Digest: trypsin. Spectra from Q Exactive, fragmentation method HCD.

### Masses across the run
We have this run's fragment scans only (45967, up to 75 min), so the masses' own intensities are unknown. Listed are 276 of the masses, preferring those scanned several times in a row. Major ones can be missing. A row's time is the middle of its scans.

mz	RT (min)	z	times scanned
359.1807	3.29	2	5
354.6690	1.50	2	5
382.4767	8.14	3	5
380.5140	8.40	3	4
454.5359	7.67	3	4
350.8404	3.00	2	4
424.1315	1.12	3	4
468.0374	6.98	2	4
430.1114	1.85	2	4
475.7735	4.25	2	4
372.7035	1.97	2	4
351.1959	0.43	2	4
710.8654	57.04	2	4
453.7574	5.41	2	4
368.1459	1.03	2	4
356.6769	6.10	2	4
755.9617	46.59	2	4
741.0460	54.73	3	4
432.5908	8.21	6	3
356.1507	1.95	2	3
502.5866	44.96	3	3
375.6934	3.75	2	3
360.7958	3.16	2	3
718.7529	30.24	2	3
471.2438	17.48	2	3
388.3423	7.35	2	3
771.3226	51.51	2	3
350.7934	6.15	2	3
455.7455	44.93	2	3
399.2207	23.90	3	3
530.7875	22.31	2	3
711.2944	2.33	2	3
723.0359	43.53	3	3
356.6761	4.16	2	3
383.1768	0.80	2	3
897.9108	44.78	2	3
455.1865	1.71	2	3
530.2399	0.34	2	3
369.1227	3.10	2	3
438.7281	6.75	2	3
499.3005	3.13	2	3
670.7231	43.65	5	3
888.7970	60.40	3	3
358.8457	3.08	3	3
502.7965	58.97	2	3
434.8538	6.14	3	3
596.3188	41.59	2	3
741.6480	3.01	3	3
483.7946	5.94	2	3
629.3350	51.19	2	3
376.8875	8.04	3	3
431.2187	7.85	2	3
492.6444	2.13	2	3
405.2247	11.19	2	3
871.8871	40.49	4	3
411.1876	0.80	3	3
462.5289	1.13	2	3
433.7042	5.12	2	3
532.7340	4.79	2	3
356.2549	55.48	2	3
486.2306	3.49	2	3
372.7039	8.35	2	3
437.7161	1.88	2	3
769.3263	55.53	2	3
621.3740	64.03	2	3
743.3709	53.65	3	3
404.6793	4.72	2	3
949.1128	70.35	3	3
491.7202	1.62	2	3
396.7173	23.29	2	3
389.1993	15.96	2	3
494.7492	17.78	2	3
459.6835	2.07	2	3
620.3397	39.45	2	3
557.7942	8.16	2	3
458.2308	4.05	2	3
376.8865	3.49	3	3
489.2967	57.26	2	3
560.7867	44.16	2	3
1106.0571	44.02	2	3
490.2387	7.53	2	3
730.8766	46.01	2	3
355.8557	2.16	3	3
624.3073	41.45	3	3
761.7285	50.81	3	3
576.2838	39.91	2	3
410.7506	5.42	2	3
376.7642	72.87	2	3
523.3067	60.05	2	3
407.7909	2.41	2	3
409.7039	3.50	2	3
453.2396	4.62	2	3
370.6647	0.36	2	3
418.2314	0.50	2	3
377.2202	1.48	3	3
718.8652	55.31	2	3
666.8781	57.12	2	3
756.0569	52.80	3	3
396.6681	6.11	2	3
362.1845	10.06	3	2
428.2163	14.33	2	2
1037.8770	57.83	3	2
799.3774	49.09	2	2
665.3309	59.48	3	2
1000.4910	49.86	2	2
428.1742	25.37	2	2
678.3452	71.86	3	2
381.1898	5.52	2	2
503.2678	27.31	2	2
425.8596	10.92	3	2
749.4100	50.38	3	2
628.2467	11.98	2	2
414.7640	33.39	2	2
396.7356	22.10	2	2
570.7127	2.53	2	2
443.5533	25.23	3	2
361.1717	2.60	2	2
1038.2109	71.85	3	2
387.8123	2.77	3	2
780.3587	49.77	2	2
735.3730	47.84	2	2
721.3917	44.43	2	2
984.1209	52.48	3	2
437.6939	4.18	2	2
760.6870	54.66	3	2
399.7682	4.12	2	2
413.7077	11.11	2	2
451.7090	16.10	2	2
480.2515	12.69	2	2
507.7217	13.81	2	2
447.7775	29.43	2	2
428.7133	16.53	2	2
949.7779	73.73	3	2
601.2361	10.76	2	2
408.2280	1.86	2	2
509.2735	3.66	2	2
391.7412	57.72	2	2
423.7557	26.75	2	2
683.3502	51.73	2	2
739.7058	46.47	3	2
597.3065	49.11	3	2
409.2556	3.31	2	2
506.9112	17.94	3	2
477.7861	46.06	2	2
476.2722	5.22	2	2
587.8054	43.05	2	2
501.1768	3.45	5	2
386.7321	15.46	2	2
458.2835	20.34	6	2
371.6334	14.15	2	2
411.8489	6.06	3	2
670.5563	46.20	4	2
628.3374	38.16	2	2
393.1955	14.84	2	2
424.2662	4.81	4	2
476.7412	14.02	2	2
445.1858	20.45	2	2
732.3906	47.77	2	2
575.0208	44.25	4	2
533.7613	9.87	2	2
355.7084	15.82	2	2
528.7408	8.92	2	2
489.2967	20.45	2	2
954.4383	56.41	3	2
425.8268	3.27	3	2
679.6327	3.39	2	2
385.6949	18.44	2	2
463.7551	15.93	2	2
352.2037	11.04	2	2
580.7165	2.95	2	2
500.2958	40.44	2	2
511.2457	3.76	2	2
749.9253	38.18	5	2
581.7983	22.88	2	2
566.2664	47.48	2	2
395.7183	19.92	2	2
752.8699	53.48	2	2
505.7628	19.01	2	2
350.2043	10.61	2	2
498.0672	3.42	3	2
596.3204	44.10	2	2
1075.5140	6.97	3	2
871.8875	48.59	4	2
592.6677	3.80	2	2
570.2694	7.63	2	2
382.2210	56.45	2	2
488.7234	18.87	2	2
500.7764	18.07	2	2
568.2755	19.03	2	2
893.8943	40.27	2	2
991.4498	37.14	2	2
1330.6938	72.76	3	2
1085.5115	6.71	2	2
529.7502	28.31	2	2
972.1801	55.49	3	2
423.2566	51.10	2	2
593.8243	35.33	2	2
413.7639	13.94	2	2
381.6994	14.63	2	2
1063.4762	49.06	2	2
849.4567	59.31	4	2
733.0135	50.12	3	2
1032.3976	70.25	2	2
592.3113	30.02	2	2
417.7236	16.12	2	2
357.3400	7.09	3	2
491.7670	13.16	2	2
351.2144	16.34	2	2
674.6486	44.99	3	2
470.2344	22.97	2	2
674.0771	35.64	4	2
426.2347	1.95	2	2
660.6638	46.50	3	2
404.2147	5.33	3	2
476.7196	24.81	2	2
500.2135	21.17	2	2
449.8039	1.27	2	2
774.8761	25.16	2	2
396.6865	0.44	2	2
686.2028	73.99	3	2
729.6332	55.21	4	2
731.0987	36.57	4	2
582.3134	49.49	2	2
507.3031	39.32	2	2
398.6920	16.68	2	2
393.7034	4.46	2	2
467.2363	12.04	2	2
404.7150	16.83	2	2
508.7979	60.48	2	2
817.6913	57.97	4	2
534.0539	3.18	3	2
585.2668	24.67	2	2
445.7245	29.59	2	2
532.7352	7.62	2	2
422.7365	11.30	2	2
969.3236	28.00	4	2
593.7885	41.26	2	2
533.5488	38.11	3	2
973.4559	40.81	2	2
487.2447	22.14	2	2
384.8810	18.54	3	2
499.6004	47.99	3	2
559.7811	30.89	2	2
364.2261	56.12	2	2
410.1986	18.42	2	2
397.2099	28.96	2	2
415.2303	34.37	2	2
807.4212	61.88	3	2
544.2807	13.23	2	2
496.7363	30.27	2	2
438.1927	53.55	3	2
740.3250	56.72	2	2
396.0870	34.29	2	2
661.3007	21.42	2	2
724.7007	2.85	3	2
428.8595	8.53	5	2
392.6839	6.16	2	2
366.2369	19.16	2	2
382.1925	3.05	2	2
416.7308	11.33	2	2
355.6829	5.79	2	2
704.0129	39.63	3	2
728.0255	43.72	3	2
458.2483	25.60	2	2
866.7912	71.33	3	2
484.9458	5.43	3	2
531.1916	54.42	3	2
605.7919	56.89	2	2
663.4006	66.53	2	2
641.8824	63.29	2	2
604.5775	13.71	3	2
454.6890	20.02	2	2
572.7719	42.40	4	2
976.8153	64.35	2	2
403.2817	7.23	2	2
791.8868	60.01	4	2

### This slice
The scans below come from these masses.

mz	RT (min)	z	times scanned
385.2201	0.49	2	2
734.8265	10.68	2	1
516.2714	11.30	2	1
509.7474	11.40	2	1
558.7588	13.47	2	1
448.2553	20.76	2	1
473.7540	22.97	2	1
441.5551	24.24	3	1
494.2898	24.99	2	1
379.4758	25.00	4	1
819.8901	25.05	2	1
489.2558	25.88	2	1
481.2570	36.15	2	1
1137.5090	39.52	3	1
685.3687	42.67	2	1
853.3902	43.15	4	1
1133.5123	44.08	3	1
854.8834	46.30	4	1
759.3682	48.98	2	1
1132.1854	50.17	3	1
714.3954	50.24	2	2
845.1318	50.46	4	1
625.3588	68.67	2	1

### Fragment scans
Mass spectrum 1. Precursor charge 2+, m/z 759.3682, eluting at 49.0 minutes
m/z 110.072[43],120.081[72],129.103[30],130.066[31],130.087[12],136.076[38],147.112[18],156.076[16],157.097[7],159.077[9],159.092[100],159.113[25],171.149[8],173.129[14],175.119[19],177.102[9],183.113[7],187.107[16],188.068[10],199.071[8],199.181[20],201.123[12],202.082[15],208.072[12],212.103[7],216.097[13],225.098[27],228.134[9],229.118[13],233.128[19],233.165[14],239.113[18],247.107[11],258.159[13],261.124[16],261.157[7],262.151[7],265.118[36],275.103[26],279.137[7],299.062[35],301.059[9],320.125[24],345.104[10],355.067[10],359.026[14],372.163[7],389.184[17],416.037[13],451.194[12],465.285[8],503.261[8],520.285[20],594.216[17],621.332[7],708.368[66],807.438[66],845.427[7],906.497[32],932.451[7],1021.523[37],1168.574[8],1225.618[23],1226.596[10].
Peak annotations: 175.12: y1, 520.29: y4, 621.33: y5, 708.37: y6, 807.44: y7, 906.50: y8, 1021.52: y9, 1225.62: y11, 503.26: y4-NH3, 275.10: b2-H2O, 594.22: b5-H2O, 265.12: a2, 320.13: GFD internal, 120.08: Imm-F, 136.08: Imm-Y
First choice: EYGFDVVSTPTFR (prob. 99%)

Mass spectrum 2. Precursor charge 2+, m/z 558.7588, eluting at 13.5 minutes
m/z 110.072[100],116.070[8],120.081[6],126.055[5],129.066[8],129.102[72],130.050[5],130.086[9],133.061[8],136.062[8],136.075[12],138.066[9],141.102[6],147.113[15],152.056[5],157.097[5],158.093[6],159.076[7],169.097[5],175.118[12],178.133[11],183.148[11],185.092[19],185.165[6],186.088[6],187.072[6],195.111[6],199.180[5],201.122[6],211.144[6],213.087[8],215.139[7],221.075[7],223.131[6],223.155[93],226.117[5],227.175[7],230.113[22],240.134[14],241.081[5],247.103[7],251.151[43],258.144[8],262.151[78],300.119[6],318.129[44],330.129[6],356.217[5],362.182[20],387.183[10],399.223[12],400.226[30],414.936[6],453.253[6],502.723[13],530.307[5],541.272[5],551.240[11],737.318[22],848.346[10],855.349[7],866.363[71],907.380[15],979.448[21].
Peak annotations: 175.12: y1, 262.15: y2, 551.24: y5, 737.32: y6, 866.36: y7, 979.45: y8, 251.15: b2, 855.35: b7, 158.09: y1-NH3, 848.35: y7-H2O, 362.18: b3-H2O, 223.16: a2, 110.07: Imm-H
First choice: HIEWSSDSR (prob. 99%)

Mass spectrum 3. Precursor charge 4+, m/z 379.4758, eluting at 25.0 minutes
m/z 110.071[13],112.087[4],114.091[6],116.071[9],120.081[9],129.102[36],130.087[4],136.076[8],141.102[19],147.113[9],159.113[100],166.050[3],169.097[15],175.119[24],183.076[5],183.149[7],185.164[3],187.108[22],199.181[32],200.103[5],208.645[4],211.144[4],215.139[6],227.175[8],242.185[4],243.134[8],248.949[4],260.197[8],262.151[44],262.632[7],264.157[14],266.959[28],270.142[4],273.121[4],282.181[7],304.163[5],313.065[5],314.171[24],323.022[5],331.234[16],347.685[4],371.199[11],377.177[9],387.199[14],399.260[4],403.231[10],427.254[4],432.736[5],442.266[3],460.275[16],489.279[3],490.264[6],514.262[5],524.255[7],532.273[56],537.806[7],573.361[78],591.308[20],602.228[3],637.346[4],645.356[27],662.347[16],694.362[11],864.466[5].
Peak annotations: 175.12: y1, 387.20: y3, 524.26: y4, 262.63: y4++, 637.35: y5, 694.36: y6, 347.69: y6++, 864.47: y8, 432.74: y8++, 489.28: y9++, 537.81: y10++, 200.10: b2, 273.12: y2-NH3, 183.08: b2-NH3, 110.07: Imm-H, 112.09: Imm-R-NH3
First choice: AQIKPLAVGIHPDR (prob. 90%)

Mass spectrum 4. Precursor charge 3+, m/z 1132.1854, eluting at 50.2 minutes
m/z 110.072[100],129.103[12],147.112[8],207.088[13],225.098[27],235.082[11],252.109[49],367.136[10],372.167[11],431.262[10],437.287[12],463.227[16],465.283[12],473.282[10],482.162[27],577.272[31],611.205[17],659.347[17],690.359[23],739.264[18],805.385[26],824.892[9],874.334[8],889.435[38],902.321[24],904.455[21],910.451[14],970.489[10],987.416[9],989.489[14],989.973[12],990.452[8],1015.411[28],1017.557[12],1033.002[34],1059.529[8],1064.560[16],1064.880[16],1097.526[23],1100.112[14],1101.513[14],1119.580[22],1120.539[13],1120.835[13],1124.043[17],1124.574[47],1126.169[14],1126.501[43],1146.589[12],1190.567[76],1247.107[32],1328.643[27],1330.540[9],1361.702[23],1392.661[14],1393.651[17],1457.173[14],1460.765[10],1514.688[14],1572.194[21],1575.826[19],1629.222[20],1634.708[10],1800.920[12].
Peak annotations: 473.28: y4, 659.35: y6, 889.44: y8, 1101.51: y10, 910.45: y17++, 989.49: y19++, 1033.00: y20++, 1097.53: y21++, 1190.57: y22++, 1247.11: y23++, 1328.64: y24++, 1392.66: y25++, 1457.17: y26++, 1514.69: y27++, 1572.19: y28++, 1629.22: y29++, 252.11: b2, 367.14: b3, 482.16: b4, 611.21: b5, 739.26: b6, 902.32: b7, 1015.41: b8, 1330.54: b10, 235.08: b2-NH3, 874.33: a7, 987.42: a8, 1126.17: precursor-H2O+++, 1126.50: precursor-NH3+++, 110.07: Imm-H
First choice: HNDDEQYIWESSAGGTFSIRPDTEGEQLGR (prob. 99%)

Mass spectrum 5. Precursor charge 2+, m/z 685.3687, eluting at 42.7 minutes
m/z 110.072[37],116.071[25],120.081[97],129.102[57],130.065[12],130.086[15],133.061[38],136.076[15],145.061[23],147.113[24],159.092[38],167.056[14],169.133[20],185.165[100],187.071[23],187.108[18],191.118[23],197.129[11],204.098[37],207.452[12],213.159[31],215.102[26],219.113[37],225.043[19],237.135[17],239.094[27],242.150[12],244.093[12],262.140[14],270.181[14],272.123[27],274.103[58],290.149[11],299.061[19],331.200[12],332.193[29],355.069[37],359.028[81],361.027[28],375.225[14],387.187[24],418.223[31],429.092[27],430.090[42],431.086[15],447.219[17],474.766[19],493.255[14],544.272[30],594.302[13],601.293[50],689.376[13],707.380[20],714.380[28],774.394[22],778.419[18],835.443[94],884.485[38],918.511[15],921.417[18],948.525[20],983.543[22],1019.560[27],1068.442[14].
Peak annotations: 133.06: y1, 204.10: y2, 237.14: b2, 493.26: b5, 594.30: b6, 707.38: b7, 778.42: b8, 835.44: b9, 418.22: b9++, 948.53: b10, 474.77: b10++, 1019.56: b11, 187.07: y2-NH3, 689.38: b7-H2O, 242.15: IAG internal, 290.15: AFA internal, 110.07: Imm-H, 120.08: Imm-F
First choice: VHNAATIAGIAFAN (prob. 98%)

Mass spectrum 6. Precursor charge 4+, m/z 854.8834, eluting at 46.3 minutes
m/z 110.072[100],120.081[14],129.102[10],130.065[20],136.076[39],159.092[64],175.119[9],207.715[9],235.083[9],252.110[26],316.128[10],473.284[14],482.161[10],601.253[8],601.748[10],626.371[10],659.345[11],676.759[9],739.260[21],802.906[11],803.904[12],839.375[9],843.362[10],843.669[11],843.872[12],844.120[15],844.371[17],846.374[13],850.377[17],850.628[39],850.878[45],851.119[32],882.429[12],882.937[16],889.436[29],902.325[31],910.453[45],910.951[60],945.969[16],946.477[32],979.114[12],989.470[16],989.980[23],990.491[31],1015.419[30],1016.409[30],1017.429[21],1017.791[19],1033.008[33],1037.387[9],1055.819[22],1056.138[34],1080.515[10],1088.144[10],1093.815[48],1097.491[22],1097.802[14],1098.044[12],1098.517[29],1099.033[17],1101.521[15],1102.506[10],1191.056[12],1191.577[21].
Against scan 4, this peptide measures about 21.97 Da heavier. Shared peaks include that scan's b8, y4, y6, y8, y10, y17++, y19++ and y20++.
Peak annotations: 175.12: y1, 473.28: y4, 659.35: y6, 889.44: y8, 1101.52: y10, 802.91: y14++, 910.45: y17++, 945.97: y18++, 989.47: y19++, 1033.01: y20++, 979.11: y26+++, 1055.82: y28+++, 1093.82: y29+++, 252.11: b2, 482.16: b4, 739.26: b6, 902.33: b7, 1015.42: b8, 601.25: b9++, 676.76: b10++, 843.36: b22+++, 235.08: b2-NH3, 850.38: precursor-H2O++++, 850.63: precursor-NH3++++, 110.07: Imm-H, 120.08: Imm-F, 136.08: Imm-Y, 159.09: Imm-W, 850.88: precursor-NH3++++ M+1, 910.95: y17++ M+1, 946.48: y18++ M+1, 989.98: y19++ M+1
First choice: HNDDEQYIWESSAGGTFSIRPDTEGEQLGR with a sodium ion in place of a proton (+21.982 Da) (unlocalised) (prob. 90%)

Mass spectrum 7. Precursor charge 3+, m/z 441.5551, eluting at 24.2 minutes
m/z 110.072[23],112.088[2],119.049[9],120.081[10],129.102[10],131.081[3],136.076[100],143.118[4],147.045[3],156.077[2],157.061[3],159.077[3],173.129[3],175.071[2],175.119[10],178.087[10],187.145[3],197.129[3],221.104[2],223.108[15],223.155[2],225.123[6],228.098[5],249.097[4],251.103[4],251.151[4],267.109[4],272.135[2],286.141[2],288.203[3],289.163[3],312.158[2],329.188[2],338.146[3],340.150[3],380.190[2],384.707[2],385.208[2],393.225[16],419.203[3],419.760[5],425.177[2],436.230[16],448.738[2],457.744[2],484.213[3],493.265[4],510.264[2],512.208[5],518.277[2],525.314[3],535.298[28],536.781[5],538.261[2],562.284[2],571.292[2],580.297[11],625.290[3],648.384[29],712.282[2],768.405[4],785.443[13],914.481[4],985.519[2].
Peak annotations: 175.12: y1, 289.16: y2, 436.23: y3, 535.30: y4, 648.38: y5, 785.44: y6, 393.23: y6++, 914.48: y7, 457.74: y7++, 985.52: y8, 493.27: y8++, 536.78: y9++, 580.30: y10++, 251.10: b2, 272.14: y2-NH3, 419.20: y3-NH3, 518.28: y4-NH3, 448.74: y7-H2O++, 571.29: y10-H2O++, 223.11: a2, 131.08: SA-CO internal, 157.06: SS-H2O internal, 159.08: SA internal, 175.07: SS internal, 223.16: HL-CO internal, 249.10: EH-H2O internal, 251.15: HL internal, 267.11: EH internal, 338.15: AEH internal, 380.19: EHL internal, 425.18: SAEH internal, 110.07: Imm-H, 112.09: Imm-R-NH3, 120.08: Imm-F, 136.08: Imm-Y
First choice: YSSAEHLVFNR (prob. 99%)

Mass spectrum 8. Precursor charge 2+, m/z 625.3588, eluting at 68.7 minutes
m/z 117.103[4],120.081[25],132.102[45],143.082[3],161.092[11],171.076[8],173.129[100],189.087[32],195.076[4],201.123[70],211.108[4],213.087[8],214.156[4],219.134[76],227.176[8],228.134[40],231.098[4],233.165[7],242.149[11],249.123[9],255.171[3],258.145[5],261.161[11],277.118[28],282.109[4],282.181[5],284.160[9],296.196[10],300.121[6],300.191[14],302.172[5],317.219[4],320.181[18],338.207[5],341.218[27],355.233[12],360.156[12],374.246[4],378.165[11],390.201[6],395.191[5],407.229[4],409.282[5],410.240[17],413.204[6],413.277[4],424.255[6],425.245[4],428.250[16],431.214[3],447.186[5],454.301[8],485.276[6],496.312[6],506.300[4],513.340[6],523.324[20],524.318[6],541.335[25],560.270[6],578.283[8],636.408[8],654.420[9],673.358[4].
Peak annotations: 132.10: y1, 219.13: y2, 320.18: y3, 201.12: b2, 300.19: b3, 428.25: b4, 541.34: b5, 654.42: b6, 302.17: y3-H2O, 431.21: y4-H2O, 578.28: y5-H2O, 282.18: b3-H2O, 410.24: b4-H2O, 523.32: b5-H2O, 636.41: b6-H2O, 173.13: a2, 513.34: a5, 161.09: TS-CO internal, 171.08: TS-H2O internal, 189.09: TS internal, 213.09: ET-H2O internal, 214.16: QL-CO internal, 227.18: LL internal, 228.13: VQ internal, 231.10: ET internal, 233.17: LF-CO internal, 242.15: QL internal, 249.12: FE-CO internal, 261.16: LF internal, 277.12: FE internal, 341.22: IVQ internal, 355.23: QLL internal, 360.16: FET-H2O internal, 374.25: LLF internal, 378.17: FET internal, 390.20: LFE internal, 454.30: IVQL internal, 120.08: Imm-F
First choice: SIVQLLFETSL (prob. 99%)

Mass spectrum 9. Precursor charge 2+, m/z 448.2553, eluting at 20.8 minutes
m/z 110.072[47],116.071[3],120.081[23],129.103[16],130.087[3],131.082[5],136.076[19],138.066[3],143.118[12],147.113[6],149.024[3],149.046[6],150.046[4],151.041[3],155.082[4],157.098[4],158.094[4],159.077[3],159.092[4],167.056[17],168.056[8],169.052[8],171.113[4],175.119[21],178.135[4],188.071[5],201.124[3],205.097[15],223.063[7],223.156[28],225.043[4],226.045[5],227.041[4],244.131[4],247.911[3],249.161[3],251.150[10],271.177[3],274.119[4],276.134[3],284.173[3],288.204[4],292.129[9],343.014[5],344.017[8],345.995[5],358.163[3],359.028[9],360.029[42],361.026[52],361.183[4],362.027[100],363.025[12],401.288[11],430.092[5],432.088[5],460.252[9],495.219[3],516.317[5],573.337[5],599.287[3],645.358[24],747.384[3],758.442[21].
Peak annotations: 175.12: y1, 288.20: y2, 401.29: y3, 516.32: y4, 645.36: y5, 758.44: y6, 251.15: b2, 495.22: b4, 158.09: y1-NH3, 271.18: y2-NH3, 223.16: a2, 358.16: IED internal, 110.07: Imm-H
First choice: HIEDIIR (prob. 99%)

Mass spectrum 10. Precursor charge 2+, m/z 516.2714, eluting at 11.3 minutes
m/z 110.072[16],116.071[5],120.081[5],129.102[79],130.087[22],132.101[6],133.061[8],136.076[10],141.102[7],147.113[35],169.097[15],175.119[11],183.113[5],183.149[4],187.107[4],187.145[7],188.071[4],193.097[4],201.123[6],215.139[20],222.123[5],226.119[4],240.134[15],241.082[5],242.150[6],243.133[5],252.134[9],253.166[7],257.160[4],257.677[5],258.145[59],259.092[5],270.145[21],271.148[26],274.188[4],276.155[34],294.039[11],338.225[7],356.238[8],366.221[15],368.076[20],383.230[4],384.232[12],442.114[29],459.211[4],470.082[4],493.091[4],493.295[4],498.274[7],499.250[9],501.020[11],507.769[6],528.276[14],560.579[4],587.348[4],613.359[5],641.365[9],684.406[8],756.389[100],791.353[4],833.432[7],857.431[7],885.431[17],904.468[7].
Peak annotations: 147.11: y1, 276.16: y2, 528.28: b4, 641.37: b5, 756.39: b6, 885.43: b7, 129.10: y1-H2O, 130.09: y1-NH3, 258.15: y2-H2O, 253.17: b2-NH3, 857.43: a7
First choice: LREELDEK (prob. 95%)

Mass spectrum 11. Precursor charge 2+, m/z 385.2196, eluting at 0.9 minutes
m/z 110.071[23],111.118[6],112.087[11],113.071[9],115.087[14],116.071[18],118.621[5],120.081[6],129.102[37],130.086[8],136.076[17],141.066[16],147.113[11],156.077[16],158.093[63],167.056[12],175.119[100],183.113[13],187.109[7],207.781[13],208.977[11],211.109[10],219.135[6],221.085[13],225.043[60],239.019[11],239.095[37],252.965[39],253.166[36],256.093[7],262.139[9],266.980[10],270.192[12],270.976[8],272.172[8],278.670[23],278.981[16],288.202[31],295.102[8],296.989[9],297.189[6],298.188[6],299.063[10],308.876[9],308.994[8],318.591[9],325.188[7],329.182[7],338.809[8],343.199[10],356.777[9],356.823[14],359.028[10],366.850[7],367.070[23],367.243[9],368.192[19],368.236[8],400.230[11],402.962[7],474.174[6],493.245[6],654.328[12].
Peak annotations: -
First choice: no confident match

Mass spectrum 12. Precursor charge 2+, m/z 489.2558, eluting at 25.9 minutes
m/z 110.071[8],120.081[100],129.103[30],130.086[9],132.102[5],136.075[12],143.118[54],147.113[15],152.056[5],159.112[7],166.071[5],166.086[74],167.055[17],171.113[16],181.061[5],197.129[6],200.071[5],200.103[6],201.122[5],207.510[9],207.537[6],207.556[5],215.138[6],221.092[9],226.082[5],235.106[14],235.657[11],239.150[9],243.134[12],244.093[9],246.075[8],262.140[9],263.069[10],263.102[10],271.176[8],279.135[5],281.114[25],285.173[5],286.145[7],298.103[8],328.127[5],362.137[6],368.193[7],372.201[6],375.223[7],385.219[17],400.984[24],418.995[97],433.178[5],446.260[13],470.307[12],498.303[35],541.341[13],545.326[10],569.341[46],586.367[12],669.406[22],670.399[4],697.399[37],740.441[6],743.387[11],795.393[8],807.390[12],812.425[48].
Peak annotations: 147.11: y1, 262.14: y2, 375.22: y3, 446.26: y4, 545.33: y5, 807.39: y7, 171.11: b2, 286.15: b3, 433.18: b4, 129.10: y1-H2O, 130.09: y1-NH3, 143.12: a2
First choice: GLDM(+15.99)VALDK (prob. 99%)

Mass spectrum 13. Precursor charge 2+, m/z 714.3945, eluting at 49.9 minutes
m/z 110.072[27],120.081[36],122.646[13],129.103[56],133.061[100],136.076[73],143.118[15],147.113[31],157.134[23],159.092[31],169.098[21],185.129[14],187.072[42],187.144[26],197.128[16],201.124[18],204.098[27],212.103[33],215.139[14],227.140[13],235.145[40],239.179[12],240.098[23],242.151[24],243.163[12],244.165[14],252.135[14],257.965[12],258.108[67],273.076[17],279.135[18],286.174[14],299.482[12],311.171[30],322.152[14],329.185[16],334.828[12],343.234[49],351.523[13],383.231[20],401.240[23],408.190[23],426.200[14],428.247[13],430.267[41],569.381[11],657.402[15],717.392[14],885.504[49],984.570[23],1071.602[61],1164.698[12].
Peak annotations: 147.11: y1, 343.23: y3, 430.27: y4, 657.40: y6, 885.50: y8, 984.57: y9, 1071.60: y10, 187.07: b2, 258.11: b3, 129.10: y1-H2O, 240.10: b3-H2O, 426.20: b5-H2O, 286.17: VSV internal
First choice: EGAVSVLDNLSPVK (prob. 99%)

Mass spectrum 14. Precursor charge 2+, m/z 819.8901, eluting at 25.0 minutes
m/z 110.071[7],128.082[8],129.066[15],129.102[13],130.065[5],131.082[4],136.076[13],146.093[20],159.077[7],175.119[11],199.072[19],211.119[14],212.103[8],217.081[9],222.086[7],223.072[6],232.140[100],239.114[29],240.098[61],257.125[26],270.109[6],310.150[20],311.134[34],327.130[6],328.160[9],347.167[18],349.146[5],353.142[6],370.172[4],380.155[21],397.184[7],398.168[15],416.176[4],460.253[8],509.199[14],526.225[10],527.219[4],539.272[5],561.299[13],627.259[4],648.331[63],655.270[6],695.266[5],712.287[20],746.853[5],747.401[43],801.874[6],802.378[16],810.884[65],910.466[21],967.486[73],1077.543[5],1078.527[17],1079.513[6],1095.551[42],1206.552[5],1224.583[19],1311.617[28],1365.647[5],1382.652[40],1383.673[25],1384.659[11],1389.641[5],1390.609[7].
Peak annotations: 175.12: y1, 232.14: y2, 347.17: y3, 460.25: y4, 561.30: y5, 648.33: y6, 747.40: y7, 910.47: y8, 967.49: y9, 1095.55: y10, 1224.58: y11, 1311.62: y12, 1382.65: y13, 257.13: b2, 328.16: b3, 539.27: y10-H2O++, 746.85: y14-H2O++, 239.11: b2-H2O, 240.10: b2-NH3, 310.15: b3-H2O, 311.13: b3-NH3, 397.18: b4-H2O, 398.17: b4-NH3, 526.23: b5-H2O, 655.27: b6-NH3, 712.29: b7-NH3, 1390.61: b13-NH3, 810.88: precursor-H2O++, 131.08: AS-CO internal, 159.08: AS internal, 199.07: SE-H2O internal, 217.08: SE internal, 416.18: QASE internal, 136.08: Imm-Y
First choice: QQASEQGYVSTLDGR (prob. 99%)

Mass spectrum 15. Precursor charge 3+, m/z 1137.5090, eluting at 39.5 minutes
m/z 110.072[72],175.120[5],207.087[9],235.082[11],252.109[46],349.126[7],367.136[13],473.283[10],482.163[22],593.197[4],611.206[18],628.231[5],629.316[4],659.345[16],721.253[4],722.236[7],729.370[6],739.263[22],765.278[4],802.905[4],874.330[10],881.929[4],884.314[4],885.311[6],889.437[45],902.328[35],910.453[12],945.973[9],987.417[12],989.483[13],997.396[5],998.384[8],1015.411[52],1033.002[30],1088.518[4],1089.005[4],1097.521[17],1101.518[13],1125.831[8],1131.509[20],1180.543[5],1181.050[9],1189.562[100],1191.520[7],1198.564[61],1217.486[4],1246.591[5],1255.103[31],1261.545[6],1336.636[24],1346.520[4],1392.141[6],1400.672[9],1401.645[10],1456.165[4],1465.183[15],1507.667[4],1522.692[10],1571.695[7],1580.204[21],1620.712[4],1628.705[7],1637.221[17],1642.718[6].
Compared with scan 4, this peptide measures about 15.97 Da heavier. Recurring here: that scan's y4, y6, y8, y10, y17++, y19++, y20++ and y21++. Moved by the same mass, divided by the ion's charge: that scan's b10 to 1346.52, y22++ to 1198.56, y23++ to 1255.10, y24++ to 1336.64, y25++ to 1400.67.
Peak annotations: 175.12: y1, 473.28: y4, 659.35: y6, 889.44: y8, 1101.52: y10, 629.32: y11++, 729.37: y13++, 802.91: y14++, 910.45: y17++, 945.97: y18++, 989.48: y19++, 1033.00: y20++, 1097.52: y21++, 1198.56: y22++, 1255.10: y23++, 1336.64: y24++, 1400.67: y25++, 1465.18: y26++, 1522.69: y27++, 1580.20: y28++, 1637.22: y29++, 252.11: b2, 367.14: b3, 482.16: b4, 611.21: b5, 739.26: b6, 902.33: b7, 1015.41: b8, 1217.49: b9, 1346.52: b10, 1261.55: b22++, 1088.52: y21-H2O++, 1089.01: y21-NH3++, 1189.56: y22-H2O++, 1246.59: y23-NH3++, 1392.14: y25-NH3++, 1456.17: y26-H2O++, 1571.70: y28-NH3++, 1628.71: y29-NH3++, 235.08: b2-NH3, 349.13: b3-H2O, 593.20: b5-H2O, 721.25: b6-H2O, 722.24: b6-NH3, 884.31: b7-H2O, 997.40: b8-H2O, 998.38: b8-NH3, 874.33: a7, 987.42: a8, 1131.51: precursor-H2O+++, 110.07: Imm-H
First choice: HNDDEQYIW(+15.99)ESSAGGTFSIRPDTEGEQLGR (prob. 90%)

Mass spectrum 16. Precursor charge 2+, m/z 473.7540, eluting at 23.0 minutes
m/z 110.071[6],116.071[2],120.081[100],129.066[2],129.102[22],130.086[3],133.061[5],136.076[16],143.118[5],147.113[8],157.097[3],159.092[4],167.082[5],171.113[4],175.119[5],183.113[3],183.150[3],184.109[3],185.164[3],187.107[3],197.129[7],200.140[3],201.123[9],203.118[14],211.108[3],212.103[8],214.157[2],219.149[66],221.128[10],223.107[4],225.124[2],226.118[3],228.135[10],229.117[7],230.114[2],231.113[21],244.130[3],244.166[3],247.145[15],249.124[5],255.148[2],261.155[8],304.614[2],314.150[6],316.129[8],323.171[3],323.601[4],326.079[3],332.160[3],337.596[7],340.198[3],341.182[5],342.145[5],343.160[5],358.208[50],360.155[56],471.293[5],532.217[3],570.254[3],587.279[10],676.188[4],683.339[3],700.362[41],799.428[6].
Peak annotations: 147.11: y1, 261.16: y2, 358.21: y3, 587.28: y5, 700.36: y6, 799.43: y7, 247.15: b2, 129.10: y1-H2O, 130.09: y1-NH3, 244.13: y2-NH3, 340.20: y3-H2O, 341.18: y3-NH3, 570.25: y5-NH3, 683.34: y6-NH3, 219.15: a2, 184.11: PN-CO internal, 200.14: LN-CO internal, 212.10: PN internal, 228.14: LN internal, 343.16: LND internal, 120.08: Imm-F
First choice: FVLNDPNK (prob. 99%)

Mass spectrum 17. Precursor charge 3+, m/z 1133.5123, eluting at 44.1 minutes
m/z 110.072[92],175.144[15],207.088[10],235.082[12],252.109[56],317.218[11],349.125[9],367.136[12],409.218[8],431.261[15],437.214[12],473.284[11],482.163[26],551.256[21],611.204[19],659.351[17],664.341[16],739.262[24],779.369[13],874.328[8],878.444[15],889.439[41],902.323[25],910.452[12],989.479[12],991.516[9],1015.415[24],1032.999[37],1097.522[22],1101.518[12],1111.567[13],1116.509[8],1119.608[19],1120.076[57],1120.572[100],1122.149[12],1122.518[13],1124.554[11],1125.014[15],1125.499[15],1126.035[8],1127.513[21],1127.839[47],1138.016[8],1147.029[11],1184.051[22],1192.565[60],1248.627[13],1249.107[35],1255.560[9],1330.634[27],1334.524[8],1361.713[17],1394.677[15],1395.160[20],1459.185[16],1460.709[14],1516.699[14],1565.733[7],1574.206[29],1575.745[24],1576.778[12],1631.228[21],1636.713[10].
Against scan 4, the neutral mass is about 3.98 Da heavier. Recurring here: that scan's y4, y6, y8, y10, y17++, y19++, y20++ and y21++. Shifted by that mass, divided by the ion's charge: that scan's b10 to 1334.52, y22++ to 1192.57, y23++ to 1249.11, y24++ to 1330.63, y25++ to 1394.68.
Peak annotations: 473.28: y4, 659.35: y6, 889.44: y8, 1101.52: y10, 551.26: y10++, 910.45: y17++, 989.48: y19++, 1033.00: y20++, 1097.52: y21++, 1192.57: y22++, 1249.11: y23++, 1330.63: y24++, 1394.68: y25++, 1459.19: y26++, 1516.70: y27++, 1574.21: y28++, 1631.23: y29++, 252.11: b2, 367.14: b3, 482.16: b4, 611.20: b5, 739.26: b6, 902.32: b7, 1015.42: b8, 1334.52: b10, 1255.56: b22++, 1184.05: y22-NH3++, 235.08: b2-NH3, 349.13: b3-H2O, 874.33: a7, 1127.51: precursor-H2O+++, 1127.84: precursor-NH3+++, 110.07: Imm-H
First choice: HNDDEQYIW(+3.99)ESSAGGTFSIRPDTEGEQLGR (prob. 90%)

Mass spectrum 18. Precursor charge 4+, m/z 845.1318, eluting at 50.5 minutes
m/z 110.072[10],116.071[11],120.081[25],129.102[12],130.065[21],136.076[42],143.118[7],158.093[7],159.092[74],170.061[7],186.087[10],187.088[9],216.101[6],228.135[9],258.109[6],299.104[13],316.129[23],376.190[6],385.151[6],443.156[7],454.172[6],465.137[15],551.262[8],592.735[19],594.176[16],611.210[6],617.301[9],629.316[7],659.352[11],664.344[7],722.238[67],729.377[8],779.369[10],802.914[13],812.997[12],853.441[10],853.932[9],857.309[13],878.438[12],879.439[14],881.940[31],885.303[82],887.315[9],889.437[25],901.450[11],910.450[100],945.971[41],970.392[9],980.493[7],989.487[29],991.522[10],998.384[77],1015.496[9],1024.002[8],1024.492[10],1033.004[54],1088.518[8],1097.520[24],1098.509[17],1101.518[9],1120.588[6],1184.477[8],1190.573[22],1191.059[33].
Against scan 4, this peptide measures about 17.04 Da lighter. The peaks in common include scan 4's y6, y8, y10, y17++, y19++, y20++, y21++ and y22++. Shifted by that mass: scan 4's b4 to 465.14, b5 to 594.18, b6 to 722.24, b7 to 885.30, b8 to 998.38.
Peak annotations: 659.35: y6, 889.44: y8, 1101.52: y10, 551.26: y10++, 629.32: y11++, 729.38: y13++, 802.91: y14++, 853.44: y15++, 881.94: y16++, 910.45: y17++, 945.97: y18++, 989.49: y19++, 1033.00: y20++, 1097.52: y21++, 1190.57: y22++, 465.14: b4, 594.18: b5, 722.24: b6, 885.30: b7, 443.16: b7++, 998.38: b8, 1184.48: b9, 592.74: b9++, 158.09: y1-NH3, 901.45: y17-H2O++, 980.49: y19-H2O++, 1024.00: y20-H2O++, 1024.49: y20-NH3++, 1088.52: y21-H2O++, 857.31: a7, 970.39: a8, 186.09: AGG internal, 258.11: EQ internal, 316.13: WE internal, 110.07: Imm-H, 120.08: Imm-F, 136.08: Imm-Y, 159.09: Imm-W
First choice: HN(-17.03)DDEQYIWESSAGGTFSIRPDTEGEQLGR (prob. 70%)

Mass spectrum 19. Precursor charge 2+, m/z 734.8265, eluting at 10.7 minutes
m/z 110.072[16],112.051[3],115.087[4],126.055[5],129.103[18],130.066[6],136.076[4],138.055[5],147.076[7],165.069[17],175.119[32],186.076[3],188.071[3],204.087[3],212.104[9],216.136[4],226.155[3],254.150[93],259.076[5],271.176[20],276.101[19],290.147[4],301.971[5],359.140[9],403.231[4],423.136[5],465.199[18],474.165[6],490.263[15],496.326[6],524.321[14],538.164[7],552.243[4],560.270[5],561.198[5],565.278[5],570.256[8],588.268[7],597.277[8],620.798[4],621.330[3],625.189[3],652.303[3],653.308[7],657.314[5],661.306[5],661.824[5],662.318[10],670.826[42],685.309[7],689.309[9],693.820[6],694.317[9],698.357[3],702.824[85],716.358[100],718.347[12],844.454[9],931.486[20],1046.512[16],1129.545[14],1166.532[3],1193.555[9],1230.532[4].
Peak annotations: 175.12: y1, 290.15: y2, 403.23: y3, 490.26: y4, 716.36: y6, 844.45: y7, 931.49: y8, 1046.51: y9, 1193.56: y10, 597.28: y10++, 661.31: y11++, 276.10: b2, 423.14: b3, 538.16: b4, 625.19: b5, 1129.55: y10-CH4SO, 565.28: y10-CH4SO++, 588.27: y10-H2O++, 652.30: y11-H2O++, 212.10: b2-CH4SO, 259.08: b2-NH3, 359.14: b3-CH4SO, 474.17: b4-CH4SO, 561.20: b5-CH4SO, 1230.53: b11-CH4SO, 702.82: precursor-CH4SO++
First choice: M(+15.99)QM(+15.99)DSKPESLDR (prob. 99%)

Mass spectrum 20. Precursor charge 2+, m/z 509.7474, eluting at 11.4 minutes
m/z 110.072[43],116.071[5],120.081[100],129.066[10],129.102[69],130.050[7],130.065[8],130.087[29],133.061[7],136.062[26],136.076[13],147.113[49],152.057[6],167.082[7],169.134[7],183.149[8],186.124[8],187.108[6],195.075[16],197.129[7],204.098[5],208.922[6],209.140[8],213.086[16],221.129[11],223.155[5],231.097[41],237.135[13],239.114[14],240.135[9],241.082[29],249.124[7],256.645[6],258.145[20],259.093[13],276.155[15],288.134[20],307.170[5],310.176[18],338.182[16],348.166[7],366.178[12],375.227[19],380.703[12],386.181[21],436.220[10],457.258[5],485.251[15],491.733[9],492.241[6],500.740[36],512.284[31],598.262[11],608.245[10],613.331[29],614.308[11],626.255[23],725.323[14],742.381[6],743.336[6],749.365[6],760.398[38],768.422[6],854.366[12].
Peak annotations: 147.11: y1, 276.16: y2, 375.23: y3, 512.28: y4, 256.65: y4++, 613.33: y5, 307.17: y5++, 760.40: y6, 380.70: y6++, 259.09: b2, 743.34: b6, 129.10: y1-H2O, 130.09: y1-NH3, 258.15: y2-H2O, 742.38: y6-H2O, 436.22: y7-H2O++, 241.08: b2-H2O, 626.26: b5-H2O, 725.32: b6-H2O, 854.37: b7-H2O, 231.10: a2, 500.74: precursor-H2O++, 209.14: HV-CO internal, 221.13: FT-CO internal, 237.14: HV internal, 239.11: TH internal, 249.12: FT internal, 338.18: THV internal, 348.17: HVE-H2O internal, 366.18: HVE internal, 386.18: FTH internal, 485.25: FTHV internal, 110.07: Imm-H, 120.08: Imm-F
First choice: EEFTHVEK (prob. 99%)

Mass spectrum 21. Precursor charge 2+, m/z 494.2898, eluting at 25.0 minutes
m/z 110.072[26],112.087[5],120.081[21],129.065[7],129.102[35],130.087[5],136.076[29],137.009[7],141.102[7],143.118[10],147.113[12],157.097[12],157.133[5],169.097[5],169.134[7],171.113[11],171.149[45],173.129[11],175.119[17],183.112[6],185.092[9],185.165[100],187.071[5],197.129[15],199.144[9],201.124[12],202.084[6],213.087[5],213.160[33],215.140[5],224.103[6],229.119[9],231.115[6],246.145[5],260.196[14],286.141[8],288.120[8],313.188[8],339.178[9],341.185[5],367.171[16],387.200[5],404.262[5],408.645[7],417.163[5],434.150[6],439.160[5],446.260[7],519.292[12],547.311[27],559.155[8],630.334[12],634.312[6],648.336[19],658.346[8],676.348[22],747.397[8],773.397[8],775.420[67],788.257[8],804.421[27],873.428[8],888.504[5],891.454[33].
Peak annotations: 147.11: y1, 260.20: y2, 446.26: y4, 547.31: y5, 676.35: y6, 775.42: y7, 888.50: y8, 213.16: b2, 129.10: y1-H2O, 130.09: y1-NH3, 658.35: y6-H2O, 185.17: a2, 288.12: ETG internal, 417.16: ETGE internal
First choice: VIVETGELK (prob. 99%)

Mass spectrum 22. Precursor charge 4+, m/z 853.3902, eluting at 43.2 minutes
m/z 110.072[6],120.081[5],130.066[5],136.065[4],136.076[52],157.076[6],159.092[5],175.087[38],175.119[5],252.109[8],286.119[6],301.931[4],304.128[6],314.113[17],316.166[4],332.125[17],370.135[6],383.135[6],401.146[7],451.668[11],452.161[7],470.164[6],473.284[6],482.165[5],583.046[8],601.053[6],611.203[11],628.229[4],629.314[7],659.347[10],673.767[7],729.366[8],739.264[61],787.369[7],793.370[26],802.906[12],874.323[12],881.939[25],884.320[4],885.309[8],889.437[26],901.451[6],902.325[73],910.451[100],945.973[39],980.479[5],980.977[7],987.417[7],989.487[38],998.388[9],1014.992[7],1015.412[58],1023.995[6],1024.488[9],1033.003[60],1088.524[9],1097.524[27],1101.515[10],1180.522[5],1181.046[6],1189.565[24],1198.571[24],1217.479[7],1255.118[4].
The same neutral mass as scan 15, in a different charge state, but 4 min later. Shared peaks include that scan's y13++, y14++, y17++, y18++, y19++, y20++, y21++ and y22++.
Peak annotations: 175.12: y1, 473.28: y4, 659.35: y6, 889.44: y8, 1101.52: y10, 629.31: y11++, 729.37: y13++, 802.91: y14++, 881.94: y16++, 910.45: y17++, 945.97: y18++, 989.49: y19++, 1033.00: y20++, 1097.52: y21++, 1198.57: y22++, 252.11: b2, 482.17: b4, 611.20: b5, 739.26: b6, 370.14: b6++, 902.33: b7, 451.67: b7++, 1015.41: b8, 1217.48: b9, 673.77: b10++, 901.45: y17-H2O++, 980.48: y19-H2O++, 980.98: y19-NH3++, 1024.00: y20-H2O++, 1024.49: y20-NH3++, 1088.52: y21-H2O++, 1189.57: y22-H2O++, 884.32: b7-H2O, 885.31: b7-NH3, 998.39: b8-NH3, 987.42: a8, 304.13: W(+15.99)E-CO internal, 314.11: W(+15.99)E-H2O internal, 316.17: IW(+15.99) internal, 332.13: W(+15.99)E internal, 110.07: Imm-H, 120.08: Imm-F, 136.08: Imm-Y, 159.09: Imm-W
First choice: HNDDEQYIW(+15.99)ESSAGGTFSIRPDTEGEQLGR (prob. 90%)

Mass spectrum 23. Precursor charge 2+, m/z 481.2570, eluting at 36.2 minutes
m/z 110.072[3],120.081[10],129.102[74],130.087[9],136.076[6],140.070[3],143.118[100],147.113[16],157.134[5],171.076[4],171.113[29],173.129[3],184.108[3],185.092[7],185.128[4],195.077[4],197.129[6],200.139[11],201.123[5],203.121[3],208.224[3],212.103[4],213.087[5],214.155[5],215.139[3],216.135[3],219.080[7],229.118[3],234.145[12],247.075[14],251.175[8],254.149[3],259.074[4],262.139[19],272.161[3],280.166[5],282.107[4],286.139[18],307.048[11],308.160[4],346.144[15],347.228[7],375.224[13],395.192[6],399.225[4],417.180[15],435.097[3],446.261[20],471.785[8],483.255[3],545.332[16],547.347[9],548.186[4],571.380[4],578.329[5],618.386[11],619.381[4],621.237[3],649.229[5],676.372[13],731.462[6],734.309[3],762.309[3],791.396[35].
Against scan 12, the neutral mass is about 16.00 Da lighter. Shared peaks include that scan's b2, b3, y1, y2, y3, y4 and y5. Shifted by that mass: that scan's b4 to 417.18, y7 to 791.40.
Peak annotations: 147.11: y1, 262.14: y2, 375.22: y3, 446.26: y4, 545.33: y5, 676.37: y6, 791.40: y7, 171.11: b2, 286.14: b3, 417.18: b4, 129.10: y1-H2O, 130.09: y1-NH3, 143.12: a2, 157.13: AL-CO internal, 185.13: AL internal, 201.12: LD-CO internal, 219.08: DM-CO internal, 229.12: LD internal, 247.08: DM internal, 346.14: DMV internal, 399.23: VALD internal
First choice: GLDMVALDK (prob. 99%)
Likely co-fragmented peptide: QTLASILSK/2 at m/z 480.79, with 234.15: y2, 347.23: y3, 547.35: y5, 618.39: y6, 731.46: y7

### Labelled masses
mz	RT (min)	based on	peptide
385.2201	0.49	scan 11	unknown
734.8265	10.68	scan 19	M(+15.99)QM(+15.99)DSKPESLDR
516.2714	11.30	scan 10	LREELDEK
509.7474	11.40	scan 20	EEFTHVEK
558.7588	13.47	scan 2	HIEWSSDSR
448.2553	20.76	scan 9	HIEDIIR
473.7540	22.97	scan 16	FVLNDPNK
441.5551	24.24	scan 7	YSSAEHLVFNR
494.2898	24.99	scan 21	VIVETGELK
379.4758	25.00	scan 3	AQIKPLAVGIHPDR
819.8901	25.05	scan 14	QQASEQGYVSTLDGR
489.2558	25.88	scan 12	GLDM(+15.99)VALDK
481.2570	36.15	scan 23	GLDMVALDK
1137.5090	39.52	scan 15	HNDDEQYIW(+15.99)ESSAGGTFSIRPDTEGEQLGR
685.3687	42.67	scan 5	VHNAATIAGIAFAN
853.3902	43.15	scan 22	HNDDEQYIW(+15.99)ESSAGGTFSIRPDTEGEQLGR
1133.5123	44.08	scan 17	HNDDEQYIW(+3.99)ESSAGGTFSIRPDTEGEQLGR
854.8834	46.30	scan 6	HNDDEQYIWESSAGGTFSIRPDTEGEQLGR + a sodium ion in place of a proton (+21.982 Da) (site open)
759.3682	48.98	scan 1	EYGFDVVSTPTFR
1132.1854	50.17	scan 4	HNDDEQYIWESSAGGTFSIRPDTEGEQLGR
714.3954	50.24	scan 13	EGAVSVLDNLSPVK
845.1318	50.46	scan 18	HN(-17.03)DDEQYIWESSAGGTFSIRPDTEGEQLGR (uncertain)
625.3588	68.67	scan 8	SIVQLLFETSL